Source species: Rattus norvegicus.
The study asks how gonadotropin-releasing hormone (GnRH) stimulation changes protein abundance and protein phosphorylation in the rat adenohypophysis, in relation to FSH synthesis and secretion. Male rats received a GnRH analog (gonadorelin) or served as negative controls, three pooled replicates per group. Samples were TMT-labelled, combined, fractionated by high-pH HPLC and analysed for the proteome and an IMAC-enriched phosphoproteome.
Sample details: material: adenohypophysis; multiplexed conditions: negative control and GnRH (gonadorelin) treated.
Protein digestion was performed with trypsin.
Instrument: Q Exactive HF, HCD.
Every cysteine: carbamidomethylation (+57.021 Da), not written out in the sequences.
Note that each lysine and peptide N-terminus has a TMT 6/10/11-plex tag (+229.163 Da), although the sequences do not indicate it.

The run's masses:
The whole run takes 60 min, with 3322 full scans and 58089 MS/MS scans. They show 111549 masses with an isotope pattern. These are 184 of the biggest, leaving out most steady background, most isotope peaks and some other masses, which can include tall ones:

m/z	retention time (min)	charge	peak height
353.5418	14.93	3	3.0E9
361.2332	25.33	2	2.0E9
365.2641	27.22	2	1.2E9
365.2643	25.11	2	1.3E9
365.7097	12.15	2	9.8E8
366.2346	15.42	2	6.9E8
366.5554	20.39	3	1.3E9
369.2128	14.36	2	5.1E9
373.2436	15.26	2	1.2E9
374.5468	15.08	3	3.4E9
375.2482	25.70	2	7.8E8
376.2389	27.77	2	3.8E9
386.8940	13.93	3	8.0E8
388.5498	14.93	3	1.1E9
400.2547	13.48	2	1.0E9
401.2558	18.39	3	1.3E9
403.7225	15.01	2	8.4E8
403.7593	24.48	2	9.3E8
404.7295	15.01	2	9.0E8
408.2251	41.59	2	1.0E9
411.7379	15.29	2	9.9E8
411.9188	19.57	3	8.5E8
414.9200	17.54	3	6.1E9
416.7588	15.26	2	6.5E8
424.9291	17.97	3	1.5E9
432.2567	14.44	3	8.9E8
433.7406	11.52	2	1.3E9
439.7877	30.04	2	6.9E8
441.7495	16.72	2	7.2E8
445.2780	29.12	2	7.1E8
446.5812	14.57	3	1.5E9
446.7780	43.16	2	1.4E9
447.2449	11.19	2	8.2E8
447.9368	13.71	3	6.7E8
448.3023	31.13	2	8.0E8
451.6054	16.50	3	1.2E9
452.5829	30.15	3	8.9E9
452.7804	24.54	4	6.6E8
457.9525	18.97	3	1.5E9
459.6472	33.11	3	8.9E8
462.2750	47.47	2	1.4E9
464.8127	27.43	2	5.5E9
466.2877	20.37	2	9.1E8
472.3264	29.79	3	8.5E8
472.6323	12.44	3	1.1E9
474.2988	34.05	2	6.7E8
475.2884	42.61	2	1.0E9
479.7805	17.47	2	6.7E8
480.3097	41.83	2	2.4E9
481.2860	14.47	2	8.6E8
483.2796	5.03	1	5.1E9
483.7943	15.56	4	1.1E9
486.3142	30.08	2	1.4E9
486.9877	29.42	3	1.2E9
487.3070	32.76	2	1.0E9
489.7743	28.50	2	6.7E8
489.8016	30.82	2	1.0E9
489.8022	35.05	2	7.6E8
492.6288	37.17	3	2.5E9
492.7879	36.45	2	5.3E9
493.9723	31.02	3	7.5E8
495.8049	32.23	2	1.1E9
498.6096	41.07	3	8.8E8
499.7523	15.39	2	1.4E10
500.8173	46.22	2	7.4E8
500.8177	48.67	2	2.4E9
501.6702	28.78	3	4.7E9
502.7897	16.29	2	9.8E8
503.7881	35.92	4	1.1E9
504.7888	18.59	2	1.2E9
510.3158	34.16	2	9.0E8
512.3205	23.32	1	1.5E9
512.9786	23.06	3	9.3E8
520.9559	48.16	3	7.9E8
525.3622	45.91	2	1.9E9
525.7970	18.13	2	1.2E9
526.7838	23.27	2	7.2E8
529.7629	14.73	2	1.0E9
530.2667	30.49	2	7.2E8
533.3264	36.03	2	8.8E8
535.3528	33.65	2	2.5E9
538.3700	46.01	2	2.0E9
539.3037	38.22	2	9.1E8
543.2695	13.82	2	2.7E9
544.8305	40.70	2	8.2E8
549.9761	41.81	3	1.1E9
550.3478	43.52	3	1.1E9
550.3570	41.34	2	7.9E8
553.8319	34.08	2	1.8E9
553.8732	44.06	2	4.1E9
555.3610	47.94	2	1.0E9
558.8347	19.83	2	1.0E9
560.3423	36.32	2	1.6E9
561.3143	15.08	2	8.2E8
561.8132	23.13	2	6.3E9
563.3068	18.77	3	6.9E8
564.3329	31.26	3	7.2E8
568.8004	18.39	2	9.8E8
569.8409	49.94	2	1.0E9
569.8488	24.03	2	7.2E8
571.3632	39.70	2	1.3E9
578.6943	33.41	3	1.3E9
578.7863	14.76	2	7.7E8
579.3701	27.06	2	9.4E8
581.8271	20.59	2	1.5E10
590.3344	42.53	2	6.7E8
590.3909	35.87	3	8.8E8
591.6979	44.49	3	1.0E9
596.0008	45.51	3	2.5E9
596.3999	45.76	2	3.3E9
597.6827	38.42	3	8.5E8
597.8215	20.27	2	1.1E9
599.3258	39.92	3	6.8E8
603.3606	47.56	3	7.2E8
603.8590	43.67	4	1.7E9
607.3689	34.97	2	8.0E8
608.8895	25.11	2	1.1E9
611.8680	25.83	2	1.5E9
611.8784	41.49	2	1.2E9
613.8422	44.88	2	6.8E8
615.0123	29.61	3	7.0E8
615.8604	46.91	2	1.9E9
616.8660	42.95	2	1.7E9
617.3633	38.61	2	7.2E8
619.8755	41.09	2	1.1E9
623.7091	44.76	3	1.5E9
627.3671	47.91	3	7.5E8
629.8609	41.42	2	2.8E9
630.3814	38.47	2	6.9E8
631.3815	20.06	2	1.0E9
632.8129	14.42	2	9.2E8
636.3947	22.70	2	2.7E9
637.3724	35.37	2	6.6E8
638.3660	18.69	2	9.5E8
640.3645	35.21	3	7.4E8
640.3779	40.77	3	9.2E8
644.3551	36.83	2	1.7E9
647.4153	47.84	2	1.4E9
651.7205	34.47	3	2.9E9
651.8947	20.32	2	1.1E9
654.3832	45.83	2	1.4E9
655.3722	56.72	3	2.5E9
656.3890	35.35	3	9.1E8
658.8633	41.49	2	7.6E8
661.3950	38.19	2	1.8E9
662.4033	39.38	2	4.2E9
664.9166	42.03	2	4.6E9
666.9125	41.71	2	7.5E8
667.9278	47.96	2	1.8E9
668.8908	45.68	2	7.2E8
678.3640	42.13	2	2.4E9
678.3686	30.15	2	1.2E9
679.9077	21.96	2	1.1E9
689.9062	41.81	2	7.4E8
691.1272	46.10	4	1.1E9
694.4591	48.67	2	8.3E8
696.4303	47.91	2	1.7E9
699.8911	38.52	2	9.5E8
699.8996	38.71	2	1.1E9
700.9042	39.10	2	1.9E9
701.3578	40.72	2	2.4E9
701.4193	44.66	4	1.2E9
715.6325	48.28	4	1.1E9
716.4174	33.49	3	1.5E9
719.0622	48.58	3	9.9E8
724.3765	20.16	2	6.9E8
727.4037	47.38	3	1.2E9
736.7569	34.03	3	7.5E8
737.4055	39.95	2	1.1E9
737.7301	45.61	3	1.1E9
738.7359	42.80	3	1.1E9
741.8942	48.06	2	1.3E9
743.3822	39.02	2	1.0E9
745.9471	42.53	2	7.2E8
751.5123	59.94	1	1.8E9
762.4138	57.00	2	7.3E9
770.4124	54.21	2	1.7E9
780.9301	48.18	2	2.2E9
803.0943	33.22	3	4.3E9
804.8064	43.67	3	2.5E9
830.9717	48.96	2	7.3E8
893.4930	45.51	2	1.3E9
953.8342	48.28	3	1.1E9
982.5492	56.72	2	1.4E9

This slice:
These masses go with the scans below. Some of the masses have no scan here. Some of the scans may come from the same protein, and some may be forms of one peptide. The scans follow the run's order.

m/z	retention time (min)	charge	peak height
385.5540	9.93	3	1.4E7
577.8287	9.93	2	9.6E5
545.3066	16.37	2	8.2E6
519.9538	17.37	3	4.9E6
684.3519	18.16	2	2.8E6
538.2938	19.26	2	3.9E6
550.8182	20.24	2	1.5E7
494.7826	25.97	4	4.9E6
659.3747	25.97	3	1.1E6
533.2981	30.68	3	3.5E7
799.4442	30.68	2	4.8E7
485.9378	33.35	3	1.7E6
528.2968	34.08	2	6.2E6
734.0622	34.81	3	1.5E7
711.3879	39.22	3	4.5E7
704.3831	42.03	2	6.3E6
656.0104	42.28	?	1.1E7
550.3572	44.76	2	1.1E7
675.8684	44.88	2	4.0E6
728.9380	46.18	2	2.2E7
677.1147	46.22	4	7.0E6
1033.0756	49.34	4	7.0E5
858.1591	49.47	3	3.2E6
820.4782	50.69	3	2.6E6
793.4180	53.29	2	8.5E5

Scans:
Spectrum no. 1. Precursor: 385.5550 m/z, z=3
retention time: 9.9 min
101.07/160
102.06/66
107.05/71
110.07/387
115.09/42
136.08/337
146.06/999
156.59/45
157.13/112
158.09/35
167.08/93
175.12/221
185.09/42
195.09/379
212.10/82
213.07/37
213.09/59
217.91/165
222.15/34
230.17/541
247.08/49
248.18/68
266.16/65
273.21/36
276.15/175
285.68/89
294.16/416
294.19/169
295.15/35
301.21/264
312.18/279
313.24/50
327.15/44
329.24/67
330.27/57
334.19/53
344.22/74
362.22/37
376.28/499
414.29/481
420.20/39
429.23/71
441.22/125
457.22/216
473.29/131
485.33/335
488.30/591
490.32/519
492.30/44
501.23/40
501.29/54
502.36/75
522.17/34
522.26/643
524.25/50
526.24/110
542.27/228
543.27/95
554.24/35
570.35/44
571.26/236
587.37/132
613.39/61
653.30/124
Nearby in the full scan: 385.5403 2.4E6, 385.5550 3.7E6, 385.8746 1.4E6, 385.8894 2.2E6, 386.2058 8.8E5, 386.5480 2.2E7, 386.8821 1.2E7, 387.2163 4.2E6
Fragment ions:
175.12  y1
312.18  y2
156.59  y2²⁺
441.22  y3
542.27  y4
301.21  b1
414.29  b2
485.33  b3
613.39  b4
158.09  y1-NH3
295.15  y2-NH3
524.25  y4-H2O
653.30  y5-NH3
327.15  y5-NH3²⁺
273.21  a1
101.07  immonium Q
102.06  immonium E
110.07  immonium H
230.17  whole tag
Best match: ALAQTEHR [near certain, 99%]

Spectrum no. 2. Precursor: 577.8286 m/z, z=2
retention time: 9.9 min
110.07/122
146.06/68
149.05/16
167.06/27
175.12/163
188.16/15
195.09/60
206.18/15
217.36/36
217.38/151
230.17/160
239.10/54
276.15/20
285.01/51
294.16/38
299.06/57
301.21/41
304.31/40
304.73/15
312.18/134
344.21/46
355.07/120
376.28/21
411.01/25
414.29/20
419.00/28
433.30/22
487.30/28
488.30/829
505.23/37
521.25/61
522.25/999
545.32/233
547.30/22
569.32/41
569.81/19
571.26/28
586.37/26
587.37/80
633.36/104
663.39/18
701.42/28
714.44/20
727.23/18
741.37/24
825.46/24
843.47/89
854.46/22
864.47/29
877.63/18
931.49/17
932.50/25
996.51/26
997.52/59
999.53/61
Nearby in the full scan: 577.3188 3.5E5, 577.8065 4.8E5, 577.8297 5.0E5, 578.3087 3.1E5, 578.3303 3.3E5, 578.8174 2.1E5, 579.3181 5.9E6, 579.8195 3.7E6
The same neutral mass as scan 1, at another charge and at about the same time. The peaks in common include scan 1's b1, b2, y1 and y2.
Fragment ions:
175.12  y1
312.18  y2
741.37  y6
854.46  y7
301.21  b1
414.29  b2
714.44  b5
843.47  b6
569.32  precursor-NH3²⁺
110.07  immonium H
230.17  whole tag
Best match: ALAQTEHR [near certain, 98%]

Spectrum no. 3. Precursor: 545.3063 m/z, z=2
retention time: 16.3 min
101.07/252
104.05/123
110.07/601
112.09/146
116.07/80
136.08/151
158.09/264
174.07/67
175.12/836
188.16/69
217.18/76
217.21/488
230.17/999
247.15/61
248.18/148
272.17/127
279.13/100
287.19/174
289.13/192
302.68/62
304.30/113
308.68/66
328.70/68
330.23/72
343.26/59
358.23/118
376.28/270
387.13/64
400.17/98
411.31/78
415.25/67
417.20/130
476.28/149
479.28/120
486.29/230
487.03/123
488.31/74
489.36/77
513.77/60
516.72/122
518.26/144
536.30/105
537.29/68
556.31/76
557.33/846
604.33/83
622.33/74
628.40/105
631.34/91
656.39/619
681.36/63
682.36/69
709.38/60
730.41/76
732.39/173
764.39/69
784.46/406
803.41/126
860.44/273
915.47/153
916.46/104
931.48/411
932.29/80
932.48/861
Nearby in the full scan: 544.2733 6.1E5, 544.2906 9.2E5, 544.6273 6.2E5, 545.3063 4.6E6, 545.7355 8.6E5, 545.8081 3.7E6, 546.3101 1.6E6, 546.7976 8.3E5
Fragment ions:
175.12  y1
604.33  y5
732.39  y7
803.41  y8
287.19  b1
358.23  b2
415.25  b3
486.29  b4
557.33  b5
656.39  b6
784.46  b7
158.09  y1-NH3
289.13  y2-NH3
417.20  y3-NH3
330.23  a2
628.40  a6
536.30  precursor-H2O²⁺
101.07  immonium Q
104.05  immonium M
112.09  immonium R-NH3
230.17  whole tag
Best match: GAGAAVQMR [near certain, 99%]

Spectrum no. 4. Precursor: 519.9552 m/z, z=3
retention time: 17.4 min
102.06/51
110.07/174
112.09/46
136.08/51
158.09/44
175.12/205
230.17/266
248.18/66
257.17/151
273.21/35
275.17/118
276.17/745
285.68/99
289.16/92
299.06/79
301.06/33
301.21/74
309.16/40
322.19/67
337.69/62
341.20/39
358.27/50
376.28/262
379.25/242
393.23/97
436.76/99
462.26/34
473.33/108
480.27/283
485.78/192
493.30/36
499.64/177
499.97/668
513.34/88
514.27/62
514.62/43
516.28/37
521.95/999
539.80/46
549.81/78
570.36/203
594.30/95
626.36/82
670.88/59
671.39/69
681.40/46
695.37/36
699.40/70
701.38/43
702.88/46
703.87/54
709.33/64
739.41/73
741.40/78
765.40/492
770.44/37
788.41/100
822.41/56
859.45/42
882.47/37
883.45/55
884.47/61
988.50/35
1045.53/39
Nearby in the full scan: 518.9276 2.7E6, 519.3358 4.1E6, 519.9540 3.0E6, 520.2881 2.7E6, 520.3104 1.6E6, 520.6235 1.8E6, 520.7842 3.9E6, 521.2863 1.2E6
Fragment ions:
376.28  y1
257.17  y2²⁺
570.36  y3
285.68  y3²⁺
699.40  y4
770.44  y5
539.80  y8²⁺
393.23  b1
480.27  b2
788.41  b5
859.45  b6
988.50  b7
1045.53  b8
358.27  y1-H2O
341.20  y4-H2O²⁺
462.26  b2-H2O
514.27  precursor-NH3³⁺
309.16  int PPN
102.06  immonium E
110.07  immonium H
136.08  immonium Y
230.17  whole tag
Best match: YSPPNAEGHK [near certain, 99%]

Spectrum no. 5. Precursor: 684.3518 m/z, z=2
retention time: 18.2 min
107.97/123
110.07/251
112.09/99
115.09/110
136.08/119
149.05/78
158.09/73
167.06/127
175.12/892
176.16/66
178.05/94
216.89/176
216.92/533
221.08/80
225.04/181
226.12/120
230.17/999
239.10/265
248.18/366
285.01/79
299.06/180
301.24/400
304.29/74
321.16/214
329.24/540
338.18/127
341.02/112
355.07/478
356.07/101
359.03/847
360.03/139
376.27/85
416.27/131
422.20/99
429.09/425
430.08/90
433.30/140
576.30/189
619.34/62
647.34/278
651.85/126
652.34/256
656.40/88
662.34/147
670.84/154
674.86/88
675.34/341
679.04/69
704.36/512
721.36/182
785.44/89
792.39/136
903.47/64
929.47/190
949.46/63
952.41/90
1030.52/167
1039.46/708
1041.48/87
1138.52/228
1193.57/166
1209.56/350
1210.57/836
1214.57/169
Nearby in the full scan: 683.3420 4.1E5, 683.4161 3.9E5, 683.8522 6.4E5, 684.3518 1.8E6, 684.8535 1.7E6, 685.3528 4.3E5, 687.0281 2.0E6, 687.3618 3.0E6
Fragment ions:
175.12  y1
338.18  y2
721.36  y6
792.39  y7
952.41  y8
1039.46  y9
329.24  b1
416.27  b2
576.30  b3
647.34  b4
704.36  b5
929.47  b7
1030.52  b8
1193.57  b9
158.09  y1-NH3
321.16  y2-NH3
422.20  y3-NH3
301.24  a1
619.34  a4
675.34  precursor-H2O²⁺
226.12  int AGP
112.09  immonium R-NH3
136.08  immonium Y
230.17  whole tag
Best match: VSCAGPQTYR [near certain, 99%]

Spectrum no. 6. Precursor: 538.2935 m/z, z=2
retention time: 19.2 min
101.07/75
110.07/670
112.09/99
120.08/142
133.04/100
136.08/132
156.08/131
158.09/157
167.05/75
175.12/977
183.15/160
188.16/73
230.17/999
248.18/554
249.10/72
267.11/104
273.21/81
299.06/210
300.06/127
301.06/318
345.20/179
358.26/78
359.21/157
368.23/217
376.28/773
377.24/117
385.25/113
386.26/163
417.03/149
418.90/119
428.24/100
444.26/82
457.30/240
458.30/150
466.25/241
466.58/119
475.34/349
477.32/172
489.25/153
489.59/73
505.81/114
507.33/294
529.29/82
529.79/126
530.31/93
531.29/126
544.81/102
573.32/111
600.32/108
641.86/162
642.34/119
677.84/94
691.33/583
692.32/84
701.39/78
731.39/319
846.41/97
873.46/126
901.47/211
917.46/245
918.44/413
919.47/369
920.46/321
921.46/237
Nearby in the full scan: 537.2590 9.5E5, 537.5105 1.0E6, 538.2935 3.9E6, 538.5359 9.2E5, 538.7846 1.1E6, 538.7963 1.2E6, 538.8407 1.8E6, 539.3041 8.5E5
Fragment ions:
175.12  y1
385.25  y3
731.39  y6
345.20  b1
444.26  b2
531.29  b3
691.33  b4
901.47  b6
158.09  y1-NH3
368.23  y3-NH3
529.29  precursor-H2O²⁺
529.79  precursor-NH3²⁺
112.09  immonium R-NH3
133.04  immonium C(cam)
230.17  whole tag
Best match: DVSCPIR [very likely, 90%]

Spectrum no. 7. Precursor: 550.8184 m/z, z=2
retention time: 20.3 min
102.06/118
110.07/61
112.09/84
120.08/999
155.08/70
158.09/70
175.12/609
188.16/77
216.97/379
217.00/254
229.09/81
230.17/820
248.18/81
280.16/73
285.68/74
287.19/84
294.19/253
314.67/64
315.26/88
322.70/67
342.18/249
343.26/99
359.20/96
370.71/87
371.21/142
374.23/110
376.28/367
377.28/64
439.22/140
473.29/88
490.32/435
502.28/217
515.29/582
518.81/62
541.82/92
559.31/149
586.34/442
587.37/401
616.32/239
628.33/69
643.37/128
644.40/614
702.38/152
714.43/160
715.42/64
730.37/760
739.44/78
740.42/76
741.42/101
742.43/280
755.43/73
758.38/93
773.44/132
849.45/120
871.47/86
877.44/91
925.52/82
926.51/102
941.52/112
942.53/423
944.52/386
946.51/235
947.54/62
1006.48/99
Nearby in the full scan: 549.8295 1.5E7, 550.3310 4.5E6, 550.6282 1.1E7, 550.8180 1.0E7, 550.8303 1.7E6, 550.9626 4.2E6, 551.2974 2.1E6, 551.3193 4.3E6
Fragment ions:
175.12  y1
359.20  y3
515.29  y5
758.38  y7
343.26  b1
586.34  b3
643.37  b4
742.43  b5
926.51  b7
158.09  y1-NH3
342.18  y3-NH3
315.26  a1
714.43  a5
541.82  precursor-H2O²⁺
112.09  immonium R-NH3
230.17  whole tag
Best match: LQDGVPSR [very likely, 85%]

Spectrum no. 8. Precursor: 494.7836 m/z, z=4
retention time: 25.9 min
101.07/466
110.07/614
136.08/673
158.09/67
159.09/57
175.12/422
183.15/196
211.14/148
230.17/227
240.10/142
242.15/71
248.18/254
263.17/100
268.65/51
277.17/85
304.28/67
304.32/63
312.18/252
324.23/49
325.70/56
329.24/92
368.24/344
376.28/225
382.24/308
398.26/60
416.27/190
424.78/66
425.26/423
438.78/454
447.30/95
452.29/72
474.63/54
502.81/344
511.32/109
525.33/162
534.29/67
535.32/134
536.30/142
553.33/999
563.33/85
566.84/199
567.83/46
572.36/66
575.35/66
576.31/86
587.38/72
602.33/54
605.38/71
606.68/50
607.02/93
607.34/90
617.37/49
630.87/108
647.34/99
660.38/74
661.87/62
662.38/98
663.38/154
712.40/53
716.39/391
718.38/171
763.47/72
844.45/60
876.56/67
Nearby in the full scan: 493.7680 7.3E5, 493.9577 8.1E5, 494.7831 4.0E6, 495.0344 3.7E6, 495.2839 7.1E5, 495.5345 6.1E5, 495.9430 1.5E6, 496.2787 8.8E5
Fragment ions:
175.12  y1
312.18  y2
425.26  y3
716.39  y5
844.45  y6
329.24  b1
416.27  b2
553.33  b3
277.17  b3²⁺
325.70  b4²⁺
763.47  b5
382.24  b5²⁺
876.56  b6
438.78  b6²⁺
502.81  b7²⁺
566.84  b8²⁺
630.87  b9²⁺
712.40  b10²⁺
158.09  y1-NH3
536.30  y4-NH3
268.65  y4-NH3²⁺
398.26  b2-H2O
535.32  b3-H2O
525.33  a3
183.15  int PL-CO
211.14  int PL
242.15  int LQ
324.23  int PLL
452.29  int PLLQ
101.07  immonium Q
110.07  immonium H
136.08  immonium Y
230.17  whole tag
Best match: VSHPLLQQQYQLHR [near certain, 99%]

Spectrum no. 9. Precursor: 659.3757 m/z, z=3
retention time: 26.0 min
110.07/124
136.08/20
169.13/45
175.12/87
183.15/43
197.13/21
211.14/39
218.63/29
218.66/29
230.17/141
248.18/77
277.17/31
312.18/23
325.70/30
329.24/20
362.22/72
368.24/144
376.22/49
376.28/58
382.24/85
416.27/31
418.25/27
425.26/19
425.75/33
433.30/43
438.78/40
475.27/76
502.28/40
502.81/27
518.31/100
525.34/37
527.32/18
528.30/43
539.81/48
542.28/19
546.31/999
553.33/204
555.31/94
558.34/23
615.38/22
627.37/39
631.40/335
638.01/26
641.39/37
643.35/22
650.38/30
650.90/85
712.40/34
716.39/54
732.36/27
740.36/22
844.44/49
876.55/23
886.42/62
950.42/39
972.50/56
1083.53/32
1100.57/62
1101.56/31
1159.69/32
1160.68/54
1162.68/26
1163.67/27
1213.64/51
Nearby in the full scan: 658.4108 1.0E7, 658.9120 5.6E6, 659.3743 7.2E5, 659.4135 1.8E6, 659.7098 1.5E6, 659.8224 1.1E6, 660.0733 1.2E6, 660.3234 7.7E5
The same neutral mass as scan 8, in a different charge state and at about the same time. The peaks in common include that scan's b6²⁺, b7²⁺, b10²⁺, y1, y2, y3, y5 and y6.
Fragment ions:
175.12  y1
312.18  y2
425.26  y3
716.39  y5
844.44  y6
972.50  y7
1100.57  y8
1213.64  y9
329.24  b1
416.27  b2
553.33  b3
277.17  b3²⁺
650.38  b4
325.70  b4²⁺
382.24  b5²⁺
876.55  b6
438.78  b6²⁺
502.81  b7²⁺
712.40  b10²⁺
1083.53  y8-NH3
542.28  y8-NH3²⁺
525.34  a3
110.07  immonium H
136.08  immonium Y
230.17  whole tag
Best match: VSHPLLQQQYQLHR [near certain, 99%]

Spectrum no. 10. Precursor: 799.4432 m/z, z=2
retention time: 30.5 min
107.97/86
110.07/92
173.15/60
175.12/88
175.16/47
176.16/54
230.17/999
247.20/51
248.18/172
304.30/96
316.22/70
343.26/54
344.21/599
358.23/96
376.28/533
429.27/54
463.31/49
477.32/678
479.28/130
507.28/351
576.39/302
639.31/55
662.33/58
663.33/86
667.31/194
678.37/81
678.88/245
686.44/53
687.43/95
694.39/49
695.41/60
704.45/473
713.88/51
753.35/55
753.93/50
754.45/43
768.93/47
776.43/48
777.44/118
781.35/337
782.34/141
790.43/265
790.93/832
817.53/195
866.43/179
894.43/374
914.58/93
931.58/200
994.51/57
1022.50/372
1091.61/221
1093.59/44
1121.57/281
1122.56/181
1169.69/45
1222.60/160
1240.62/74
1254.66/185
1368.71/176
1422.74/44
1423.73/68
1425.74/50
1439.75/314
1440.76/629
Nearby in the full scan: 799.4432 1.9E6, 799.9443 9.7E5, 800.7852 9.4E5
Fragment ions:
376.28  y1
477.32  y2
576.39  y3
704.45  y4
817.53  y5
931.58  y6
1091.61  y7
1254.66  y8
344.21  b1
507.28  b2
667.31  b3
781.35  b4
894.43  b5
1022.50  b6
1121.57  b7
1222.60  b8
686.44  y4-H2O
687.43  y4-NH3
316.22  a1
479.28  a2
639.31  a3
753.35  a4
866.43  a5
790.43  precursor-H2O²⁺
790.93  precursor-NH3²⁺
230.17  whole tag
Best match: NYCNIQVTK [near certain, 99%]

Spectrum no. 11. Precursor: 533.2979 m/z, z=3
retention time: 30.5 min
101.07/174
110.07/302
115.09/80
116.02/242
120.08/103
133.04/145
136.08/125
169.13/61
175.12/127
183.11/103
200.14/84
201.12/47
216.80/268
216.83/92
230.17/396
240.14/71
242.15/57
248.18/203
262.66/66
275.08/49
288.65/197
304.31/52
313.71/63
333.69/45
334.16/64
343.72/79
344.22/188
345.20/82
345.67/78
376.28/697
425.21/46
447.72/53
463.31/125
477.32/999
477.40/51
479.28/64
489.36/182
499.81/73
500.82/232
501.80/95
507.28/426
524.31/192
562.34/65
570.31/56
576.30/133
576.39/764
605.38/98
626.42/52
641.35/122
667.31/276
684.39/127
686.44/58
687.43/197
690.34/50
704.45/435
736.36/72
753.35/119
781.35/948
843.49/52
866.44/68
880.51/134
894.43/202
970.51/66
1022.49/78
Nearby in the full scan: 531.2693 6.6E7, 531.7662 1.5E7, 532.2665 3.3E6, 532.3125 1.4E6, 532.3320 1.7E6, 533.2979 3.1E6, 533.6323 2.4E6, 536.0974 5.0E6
The same neutral mass as scan 10, at another charge and at about the same time. Shared peaks include that scan's b3, b4, b5, b6, y1, y2, y3 and y4.
Fragment ions:
376.28  y1
477.32  y2
576.39  y3
704.45  y4
344.22  b1
507.28  b2
667.31  b3
781.35  b4
894.43  b5
1022.49  b6
686.44  y4-H2O
687.43  y4-NH3
343.72  y4-H2O²⁺
479.28  a2
753.35  a4
866.44  a5
183.11  int VT-H2O
201.12  int VT
242.15  int IQ
275.08  int CN
101.07  immonium Q
133.04  immonium C(cam)
136.08  immonium Y
230.17  whole tag
Best match: NYCNIQVTK [near certain, 99%]

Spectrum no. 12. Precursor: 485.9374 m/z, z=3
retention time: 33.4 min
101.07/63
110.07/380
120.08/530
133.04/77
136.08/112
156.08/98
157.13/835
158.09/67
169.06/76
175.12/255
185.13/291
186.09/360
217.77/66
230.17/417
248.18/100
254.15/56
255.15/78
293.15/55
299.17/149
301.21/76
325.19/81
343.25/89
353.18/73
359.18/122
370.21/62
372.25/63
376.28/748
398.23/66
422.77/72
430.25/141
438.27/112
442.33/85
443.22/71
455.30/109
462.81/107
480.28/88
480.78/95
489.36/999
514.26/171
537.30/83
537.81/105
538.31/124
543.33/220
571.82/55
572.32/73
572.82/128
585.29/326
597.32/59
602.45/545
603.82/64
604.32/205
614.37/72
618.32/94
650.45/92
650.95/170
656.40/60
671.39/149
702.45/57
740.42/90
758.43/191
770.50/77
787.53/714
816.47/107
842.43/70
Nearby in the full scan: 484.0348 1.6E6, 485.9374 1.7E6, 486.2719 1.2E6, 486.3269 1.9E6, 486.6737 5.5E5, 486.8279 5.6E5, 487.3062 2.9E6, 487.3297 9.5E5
Fragment ions:
175.12  y1
443.22  y3
514.26  y4
585.29  y5
293.15  y5²⁺
842.43  y8
301.21  b1
430.25  b2
543.33  b3
614.37  b4
671.39  b5
758.43  b6
158.09  y1-NH3
740.42  b6-H2O
110.07  immonium H
230.17  whole tag
Best match: AEIAGSIAAHMR [near certain, 99%]

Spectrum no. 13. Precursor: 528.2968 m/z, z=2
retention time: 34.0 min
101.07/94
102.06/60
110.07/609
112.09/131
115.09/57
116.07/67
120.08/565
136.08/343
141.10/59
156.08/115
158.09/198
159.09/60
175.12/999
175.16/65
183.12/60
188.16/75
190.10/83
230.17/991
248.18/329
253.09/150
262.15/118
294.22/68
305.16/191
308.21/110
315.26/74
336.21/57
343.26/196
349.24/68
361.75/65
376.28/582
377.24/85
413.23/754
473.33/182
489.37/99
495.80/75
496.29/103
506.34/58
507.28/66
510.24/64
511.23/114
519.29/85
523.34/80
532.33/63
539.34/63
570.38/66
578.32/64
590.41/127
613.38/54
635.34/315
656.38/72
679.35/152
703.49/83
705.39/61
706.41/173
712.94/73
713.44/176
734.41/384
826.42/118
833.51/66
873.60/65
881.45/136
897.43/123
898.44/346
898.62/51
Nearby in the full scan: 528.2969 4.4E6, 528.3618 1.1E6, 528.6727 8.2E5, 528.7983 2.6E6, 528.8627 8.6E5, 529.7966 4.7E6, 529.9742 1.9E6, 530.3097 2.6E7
Fragment ions:
175.12  y1
679.35  y7
377.24  b1
578.32  b4
635.34  b5
734.41  b6
158.09  y1-NH3
305.16  y2-NH3
349.24  a1
706.41  a6
519.29  precursor-H2O²⁺
112.09  immonium R-NH3
120.08  immonium F
230.17  whole tag
Best match: FGSGGVFR [near certain, 99%]

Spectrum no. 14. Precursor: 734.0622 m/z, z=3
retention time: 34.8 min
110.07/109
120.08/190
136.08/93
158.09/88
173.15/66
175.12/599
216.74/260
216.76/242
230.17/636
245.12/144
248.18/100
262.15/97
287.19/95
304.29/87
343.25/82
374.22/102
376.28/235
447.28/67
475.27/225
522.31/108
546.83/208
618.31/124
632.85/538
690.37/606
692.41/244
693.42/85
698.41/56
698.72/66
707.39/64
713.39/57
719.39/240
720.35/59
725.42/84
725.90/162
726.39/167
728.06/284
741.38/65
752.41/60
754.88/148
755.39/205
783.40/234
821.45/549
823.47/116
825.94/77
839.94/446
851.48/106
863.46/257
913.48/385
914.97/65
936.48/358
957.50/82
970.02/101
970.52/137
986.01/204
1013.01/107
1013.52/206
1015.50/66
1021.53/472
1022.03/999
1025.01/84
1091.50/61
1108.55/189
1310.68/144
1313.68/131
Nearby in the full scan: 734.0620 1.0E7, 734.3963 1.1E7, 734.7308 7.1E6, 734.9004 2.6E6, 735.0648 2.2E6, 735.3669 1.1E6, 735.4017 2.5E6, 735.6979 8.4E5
Fragment ions:
175.12  y1
262.15  y2
522.31  y4
692.41  y6
821.45  y7
936.48  y8
1108.55  y10
863.46  y13²⁺
957.50  y15²⁺
287.19  b1
374.22  b2
475.27  b3
546.83  b6²⁺
632.85  b8²⁺
690.37  b9²⁺
754.88  b10²⁺
783.40  b11²⁺
839.94  b12²⁺
913.48  b13²⁺
970.02  b14²⁺
1013.52  b15²⁺
158.09  y1-NH3
245.12  y2-NH3
1091.50  y10-NH3
447.28  a3
728.06  precursor-H2O³⁺
120.08  immonium F
136.08  immonium Y
230.17  whole tag
755.39  b10²⁺ M+1
970.52  b14²⁺ M+1
Best match: GSTPYKGDDEGIFISR [near certain, 99%]

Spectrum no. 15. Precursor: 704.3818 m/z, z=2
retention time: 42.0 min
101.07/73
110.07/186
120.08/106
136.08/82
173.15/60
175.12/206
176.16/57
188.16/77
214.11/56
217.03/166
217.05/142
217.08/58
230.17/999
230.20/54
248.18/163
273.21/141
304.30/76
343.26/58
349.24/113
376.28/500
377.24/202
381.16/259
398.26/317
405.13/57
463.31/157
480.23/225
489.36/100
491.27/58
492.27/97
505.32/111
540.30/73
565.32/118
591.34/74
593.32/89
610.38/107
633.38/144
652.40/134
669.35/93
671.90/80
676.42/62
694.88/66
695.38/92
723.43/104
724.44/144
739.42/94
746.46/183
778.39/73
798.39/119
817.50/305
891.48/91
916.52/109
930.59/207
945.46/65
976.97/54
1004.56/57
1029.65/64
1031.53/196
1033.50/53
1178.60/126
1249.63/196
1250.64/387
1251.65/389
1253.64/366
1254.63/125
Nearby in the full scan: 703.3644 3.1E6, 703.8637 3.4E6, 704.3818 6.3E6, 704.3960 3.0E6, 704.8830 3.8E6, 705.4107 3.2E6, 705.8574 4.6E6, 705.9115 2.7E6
Fragment ions:
376.28  y1
610.38  y3
739.42  y4
540.30  b2
669.35  b3
798.39  b4
695.38  precursor-H2O²⁺
120.08  immonium F
136.08  immonium Y
230.17  whole tag
Best match: YFEESFK [long shot, 30%] / FYEESFK [long shot, 10%]

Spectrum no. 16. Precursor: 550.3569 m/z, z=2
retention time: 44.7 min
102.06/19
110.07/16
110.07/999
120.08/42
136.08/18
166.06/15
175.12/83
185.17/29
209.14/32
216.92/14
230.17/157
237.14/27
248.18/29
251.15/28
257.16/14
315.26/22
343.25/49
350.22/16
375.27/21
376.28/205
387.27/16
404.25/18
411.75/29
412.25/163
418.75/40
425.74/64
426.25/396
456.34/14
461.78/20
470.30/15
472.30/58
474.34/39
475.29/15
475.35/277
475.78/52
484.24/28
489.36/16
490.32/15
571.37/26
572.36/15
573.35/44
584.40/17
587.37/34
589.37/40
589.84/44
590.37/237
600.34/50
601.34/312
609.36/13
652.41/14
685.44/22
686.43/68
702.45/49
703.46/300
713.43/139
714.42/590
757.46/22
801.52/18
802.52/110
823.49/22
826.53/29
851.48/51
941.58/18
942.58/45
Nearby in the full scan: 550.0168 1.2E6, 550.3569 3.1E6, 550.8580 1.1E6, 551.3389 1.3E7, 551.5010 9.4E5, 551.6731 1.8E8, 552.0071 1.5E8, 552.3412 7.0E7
Fragment ions:
175.12  y1
387.27  y3
757.46  y6
343.25  b1
456.34  b2
584.40  b3
713.43  b4
826.53  b5
257.16  y2-NH3
315.26  a1
685.44  a4
102.06  immonium E
230.17  whole tag
Best match: LLQEIVR [very likely, 90%]

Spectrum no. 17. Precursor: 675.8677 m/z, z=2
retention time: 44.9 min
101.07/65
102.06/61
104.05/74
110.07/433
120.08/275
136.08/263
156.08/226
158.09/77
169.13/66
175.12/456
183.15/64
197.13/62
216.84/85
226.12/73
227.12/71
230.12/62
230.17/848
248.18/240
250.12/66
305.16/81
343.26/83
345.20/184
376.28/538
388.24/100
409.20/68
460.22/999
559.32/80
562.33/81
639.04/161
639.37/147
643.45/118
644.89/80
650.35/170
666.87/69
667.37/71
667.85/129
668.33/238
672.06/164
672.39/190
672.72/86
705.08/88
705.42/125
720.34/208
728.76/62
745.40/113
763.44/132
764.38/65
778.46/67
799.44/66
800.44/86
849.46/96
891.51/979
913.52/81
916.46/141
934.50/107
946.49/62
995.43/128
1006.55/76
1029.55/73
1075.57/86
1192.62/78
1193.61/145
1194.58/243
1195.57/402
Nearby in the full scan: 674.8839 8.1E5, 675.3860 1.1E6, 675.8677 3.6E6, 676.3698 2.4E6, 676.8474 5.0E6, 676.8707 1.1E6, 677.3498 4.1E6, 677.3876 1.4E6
Fragment ions:
175.12  y1
891.51  y7
345.20  b1
460.22  b2
720.34  b4
916.46  b6
1029.55  b7
158.09  y1-NH3
305.16  y2-NH3
666.87  precursor-H2O²⁺
120.08  immonium F
136.08  immonium Y
230.17  whole tag
667.37  precursor-H2O²⁺ M+1
Best match: DDPYPVLFR [near certain, 99%]

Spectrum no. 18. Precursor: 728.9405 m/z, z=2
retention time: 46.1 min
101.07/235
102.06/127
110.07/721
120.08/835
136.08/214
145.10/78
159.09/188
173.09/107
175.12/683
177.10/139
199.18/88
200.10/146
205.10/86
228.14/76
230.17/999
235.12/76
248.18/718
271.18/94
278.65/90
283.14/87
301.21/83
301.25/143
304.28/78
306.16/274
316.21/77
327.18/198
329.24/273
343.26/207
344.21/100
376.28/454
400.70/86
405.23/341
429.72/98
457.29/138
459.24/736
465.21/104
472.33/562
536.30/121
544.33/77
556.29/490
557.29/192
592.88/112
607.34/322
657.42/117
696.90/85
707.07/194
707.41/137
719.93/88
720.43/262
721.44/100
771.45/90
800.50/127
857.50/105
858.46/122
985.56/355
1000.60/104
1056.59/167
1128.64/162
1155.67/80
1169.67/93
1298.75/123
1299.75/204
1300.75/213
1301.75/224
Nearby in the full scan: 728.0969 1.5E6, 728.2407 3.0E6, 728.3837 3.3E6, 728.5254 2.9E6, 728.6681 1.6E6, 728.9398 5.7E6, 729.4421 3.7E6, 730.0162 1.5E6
Fragment ions:
175.12  y1
472.33  y4
1000.60  y9
1128.64  y10
329.24  b1
457.29  b2
544.33  b3
657.42  b4
771.45  b5
985.56  b7
1056.59  b8
1169.67  b9
271.18  y2-NH3
301.25  a1
719.93  precursor-H2O²⁺
720.43  precursor-NH3²⁺
101.07  immonium Q
230.17  whole tag
Best match: VQSLNVDAIIR [near certain, 99%]

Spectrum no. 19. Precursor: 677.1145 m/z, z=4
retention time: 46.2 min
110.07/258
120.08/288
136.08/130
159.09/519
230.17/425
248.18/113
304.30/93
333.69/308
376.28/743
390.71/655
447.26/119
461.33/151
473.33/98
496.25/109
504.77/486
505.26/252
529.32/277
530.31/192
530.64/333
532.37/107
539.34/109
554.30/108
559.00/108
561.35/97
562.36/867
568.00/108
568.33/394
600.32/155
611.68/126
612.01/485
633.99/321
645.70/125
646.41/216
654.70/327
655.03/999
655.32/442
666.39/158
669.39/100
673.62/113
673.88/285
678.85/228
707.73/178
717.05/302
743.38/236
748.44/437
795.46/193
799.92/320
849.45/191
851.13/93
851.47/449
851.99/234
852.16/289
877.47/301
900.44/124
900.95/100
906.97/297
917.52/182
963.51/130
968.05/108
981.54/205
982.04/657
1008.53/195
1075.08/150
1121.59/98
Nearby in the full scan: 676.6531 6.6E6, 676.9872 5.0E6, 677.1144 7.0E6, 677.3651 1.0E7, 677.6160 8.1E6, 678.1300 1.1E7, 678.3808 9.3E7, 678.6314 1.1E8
Fragment ions: -
Best match: no reliable match

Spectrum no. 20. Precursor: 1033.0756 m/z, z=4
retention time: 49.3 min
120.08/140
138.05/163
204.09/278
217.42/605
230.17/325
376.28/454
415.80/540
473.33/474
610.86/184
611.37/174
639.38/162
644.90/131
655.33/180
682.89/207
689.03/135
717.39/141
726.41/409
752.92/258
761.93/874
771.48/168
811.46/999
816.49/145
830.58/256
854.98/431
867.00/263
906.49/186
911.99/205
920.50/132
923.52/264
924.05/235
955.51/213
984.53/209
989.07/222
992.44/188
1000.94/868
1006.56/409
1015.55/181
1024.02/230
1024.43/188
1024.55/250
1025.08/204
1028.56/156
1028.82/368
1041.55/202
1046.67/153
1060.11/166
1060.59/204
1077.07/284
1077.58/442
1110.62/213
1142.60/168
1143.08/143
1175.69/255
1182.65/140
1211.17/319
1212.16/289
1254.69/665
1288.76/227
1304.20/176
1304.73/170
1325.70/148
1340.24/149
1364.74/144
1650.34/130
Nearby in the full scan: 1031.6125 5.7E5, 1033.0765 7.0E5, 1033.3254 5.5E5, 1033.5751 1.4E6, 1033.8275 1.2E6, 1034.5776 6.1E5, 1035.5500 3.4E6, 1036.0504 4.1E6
Fragment ions:
376.28  y1
473.33  y2
830.58  y3
415.80  y3²⁺
1046.67  y5
1175.69  y6
1288.76  y7
644.90  y7²⁺
816.49  y10²⁺
867.00  y11²⁺
989.07  y13²⁺
1060.11  y15²⁺
1110.62  y16²⁺
1182.65  y18²⁺
1211.17  y19²⁺
1254.69  y20²⁺
1304.20  y21²⁺
610.86  b8²⁺
639.38  b9²⁺
682.89  b10²⁺
726.41  b11²⁺
761.93  b12²⁺
811.46  b13²⁺
854.98  b14²⁺
911.99  b16²⁺
955.51  b17²⁺
1041.55  b19²⁺
1077.07  b20²⁺
1142.60  b21²⁺
1650.34  b30²⁺
717.39  b11-H2O²⁺
752.92  b12-H2O²⁺
1028.56  precursor-H2O⁴⁺
1028.82  precursor-NH3⁴⁺
120.08  immonium F
230.17  whole tag
1077.58  b20²⁺ M+1
Best match: KAPGFGGFGSSAVSGGSTAAMITETIIETDKPK [near certain, 99%]

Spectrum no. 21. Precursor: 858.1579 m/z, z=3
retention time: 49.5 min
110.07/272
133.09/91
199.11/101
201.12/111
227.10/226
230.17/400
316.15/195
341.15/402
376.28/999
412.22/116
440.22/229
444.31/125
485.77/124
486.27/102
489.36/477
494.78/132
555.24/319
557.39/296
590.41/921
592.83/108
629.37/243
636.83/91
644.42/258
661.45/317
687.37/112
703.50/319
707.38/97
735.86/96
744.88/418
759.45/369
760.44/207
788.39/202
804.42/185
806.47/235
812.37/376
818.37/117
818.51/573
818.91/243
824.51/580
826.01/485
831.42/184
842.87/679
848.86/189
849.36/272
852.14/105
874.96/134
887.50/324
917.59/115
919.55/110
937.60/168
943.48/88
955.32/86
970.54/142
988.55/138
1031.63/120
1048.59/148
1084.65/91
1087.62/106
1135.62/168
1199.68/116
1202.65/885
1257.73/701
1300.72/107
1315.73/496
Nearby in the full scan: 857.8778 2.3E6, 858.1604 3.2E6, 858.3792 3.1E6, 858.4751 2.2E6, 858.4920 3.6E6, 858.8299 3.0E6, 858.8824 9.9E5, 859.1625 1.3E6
Fragment ions:
376.28  y1
489.36  y2
590.41  y3
703.50  y4
917.59  y6
1031.63  y7
1257.73  y9
629.37  y9²⁺
557.39  b3
644.42  b4
759.45  b5
887.50  b6
988.55  b7
1087.62  b8
1202.65  b9
1315.73  b10
970.54  b7-H2O
199.11  int PE-CO
201.12  int LS
227.10  int PE
316.15  int LSN(deam)
341.15  int PEN
440.22  int PENV
555.24  int PENVD
230.17  whole tag
Best match: TILSN(deam)QTVDIPENVDITLK [near certain, 99%]

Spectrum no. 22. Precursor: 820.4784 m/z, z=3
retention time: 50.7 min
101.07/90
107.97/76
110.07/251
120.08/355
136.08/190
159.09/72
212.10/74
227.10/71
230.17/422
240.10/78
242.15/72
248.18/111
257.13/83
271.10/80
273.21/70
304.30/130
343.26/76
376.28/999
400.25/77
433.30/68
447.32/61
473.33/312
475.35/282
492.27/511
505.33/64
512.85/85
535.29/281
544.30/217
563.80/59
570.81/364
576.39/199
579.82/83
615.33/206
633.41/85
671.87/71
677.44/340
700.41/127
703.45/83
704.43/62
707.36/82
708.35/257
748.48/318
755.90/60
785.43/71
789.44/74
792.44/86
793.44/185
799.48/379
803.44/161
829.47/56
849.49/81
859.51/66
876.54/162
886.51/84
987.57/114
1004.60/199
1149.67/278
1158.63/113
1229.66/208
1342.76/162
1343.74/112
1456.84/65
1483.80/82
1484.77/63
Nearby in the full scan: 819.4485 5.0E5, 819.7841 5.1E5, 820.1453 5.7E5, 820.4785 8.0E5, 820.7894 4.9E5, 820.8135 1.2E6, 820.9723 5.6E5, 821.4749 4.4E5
Fragment ions:
376.28  y1
475.35  y2
576.39  y3
677.44  y4
748.48  y5
876.54  y6
1004.60  y7
700.41  b4
799.48  b5
886.51  b6
1158.63  b9
1229.66  b10
1342.76  b11
859.51  y6-NH3
987.57  y7-NH3
101.07  immonium Q
230.17  whole tag
Best match: DIELVSNSAALIQQATTVK [near certain, 98%]

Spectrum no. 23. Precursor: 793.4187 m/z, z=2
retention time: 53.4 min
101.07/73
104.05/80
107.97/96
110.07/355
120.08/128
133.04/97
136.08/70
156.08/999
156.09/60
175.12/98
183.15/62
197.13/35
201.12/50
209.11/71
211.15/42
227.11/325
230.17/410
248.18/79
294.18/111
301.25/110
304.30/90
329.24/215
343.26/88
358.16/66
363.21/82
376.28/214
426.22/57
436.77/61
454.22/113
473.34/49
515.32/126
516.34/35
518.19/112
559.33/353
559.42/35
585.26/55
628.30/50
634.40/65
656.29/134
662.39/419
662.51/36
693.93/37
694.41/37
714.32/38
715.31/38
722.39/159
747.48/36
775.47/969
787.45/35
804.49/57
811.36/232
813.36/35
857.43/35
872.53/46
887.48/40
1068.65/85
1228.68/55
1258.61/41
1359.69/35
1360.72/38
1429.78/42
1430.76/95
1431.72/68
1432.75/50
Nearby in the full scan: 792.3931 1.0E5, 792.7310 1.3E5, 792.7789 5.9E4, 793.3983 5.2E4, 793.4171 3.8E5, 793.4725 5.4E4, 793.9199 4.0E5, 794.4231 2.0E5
Fragment ions:
156.08  y1
227.11  y2
358.16  y3
518.19  y4
811.36  y7
329.24  b1
515.32  b2
662.39  b3
775.47  b4
872.53  b5
1068.65  b7
1228.68  b8
1430.76  b10
209.11  y2-H2O
301.25  a1
634.40  a3
747.48  a4
183.15  int LP-CO
197.13  int PV
211.15  int LP
294.18  int PPV
585.26  int PPVCM
656.29  int PPVCMA
104.05  immonium M
110.07  immonium H
120.08  immonium F
133.04  immonium C(cam)
230.17  whole tag
Best match: VWFLPPVCMAH [near certain, 99%]

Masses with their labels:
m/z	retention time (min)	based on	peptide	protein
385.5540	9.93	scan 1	ALAQTEHR	Parp10
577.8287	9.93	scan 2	ALAQTEHR	Parp10
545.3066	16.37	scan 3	GAGAAVQMR	Scrib
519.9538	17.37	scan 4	YSPPNAEGHK	Parp10
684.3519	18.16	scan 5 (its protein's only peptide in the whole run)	VSCAGPQTYR	Zfr2 (rests on one peptide)
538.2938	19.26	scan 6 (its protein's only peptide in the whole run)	DVSCPIR	Suz12 (rests on one peptide)
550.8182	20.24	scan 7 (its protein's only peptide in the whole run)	LQDGVPSR	RCG53372 (A6KN00) (rests on one peptide)
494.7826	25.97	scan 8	VSHPLLQQQYQLHR	Parp10
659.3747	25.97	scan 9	VSHPLLQQQYQLHR	Parp10
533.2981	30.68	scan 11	NYCNIQVTK	Arcn1
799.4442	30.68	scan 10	NYCNIQVTK	Arcn1
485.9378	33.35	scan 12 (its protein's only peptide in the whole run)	AEIAGSIAAHMR	Sco1 (rests on one peptide)
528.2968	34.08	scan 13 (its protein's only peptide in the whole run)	FGSGGVFR	Krt19 (or a close relative) (rests on one peptide)
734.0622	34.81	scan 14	GSTPYKGDDEGIFISR	Scrib
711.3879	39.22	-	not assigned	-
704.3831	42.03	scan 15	YFEESFK (only a guess)	Xab2, if the peptide is right
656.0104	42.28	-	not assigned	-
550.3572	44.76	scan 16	LLQEIVR	Virma
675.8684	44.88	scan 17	DDPYPVLFR	Virma
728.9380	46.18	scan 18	VQSLNVDAIIR	Xab2
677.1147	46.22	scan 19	not assigned	-
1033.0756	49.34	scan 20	KAPGFGGFGSSAVSGGSTAAMITETIIETDKPK	Arcn1
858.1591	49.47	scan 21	TILSN(deam)QTVDIPENVDITLK	Rpl9
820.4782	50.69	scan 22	DIELVSNSAALIQQATTVK	Rpl9
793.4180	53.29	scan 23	VWFLPPVCMAH	Fam120a

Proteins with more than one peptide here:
- Scans 1, 2, 4, 8 and 9: 3 peptides of Poly [ADP-ribose] polymerase (Parp10, A0A8I6AH37). These scans cover residues 62-69, 822-835 and 898-907 of its 977 residues.
- Scans 3 and 14: 2 peptides of Scribble planar cell polarity protein (Scrib, A0ABK0LKA1). These scans cover residues 731-746 and 786-794 of its 1663 residues.
- Scans 10, 11 and 20: 2 peptides of Coatomer subunit delta (Arcn1, Q66H80). These scans cover residues 179-211 and 477-485 of its 511 residues.
- Scans 16 and 17: 2 peptides of Vir like m6A methyltransferase associated (Virma, D3ZKC9). These scans cover residues 792-800 and 1282-1288 of its 1931 residues.
- Scans 21 and 22: 2 peptides of Large ribosomal subunit protein uL6 (Rpl9, P17077). These scans cover residues 3-21 and 150-168 of its 192 residues.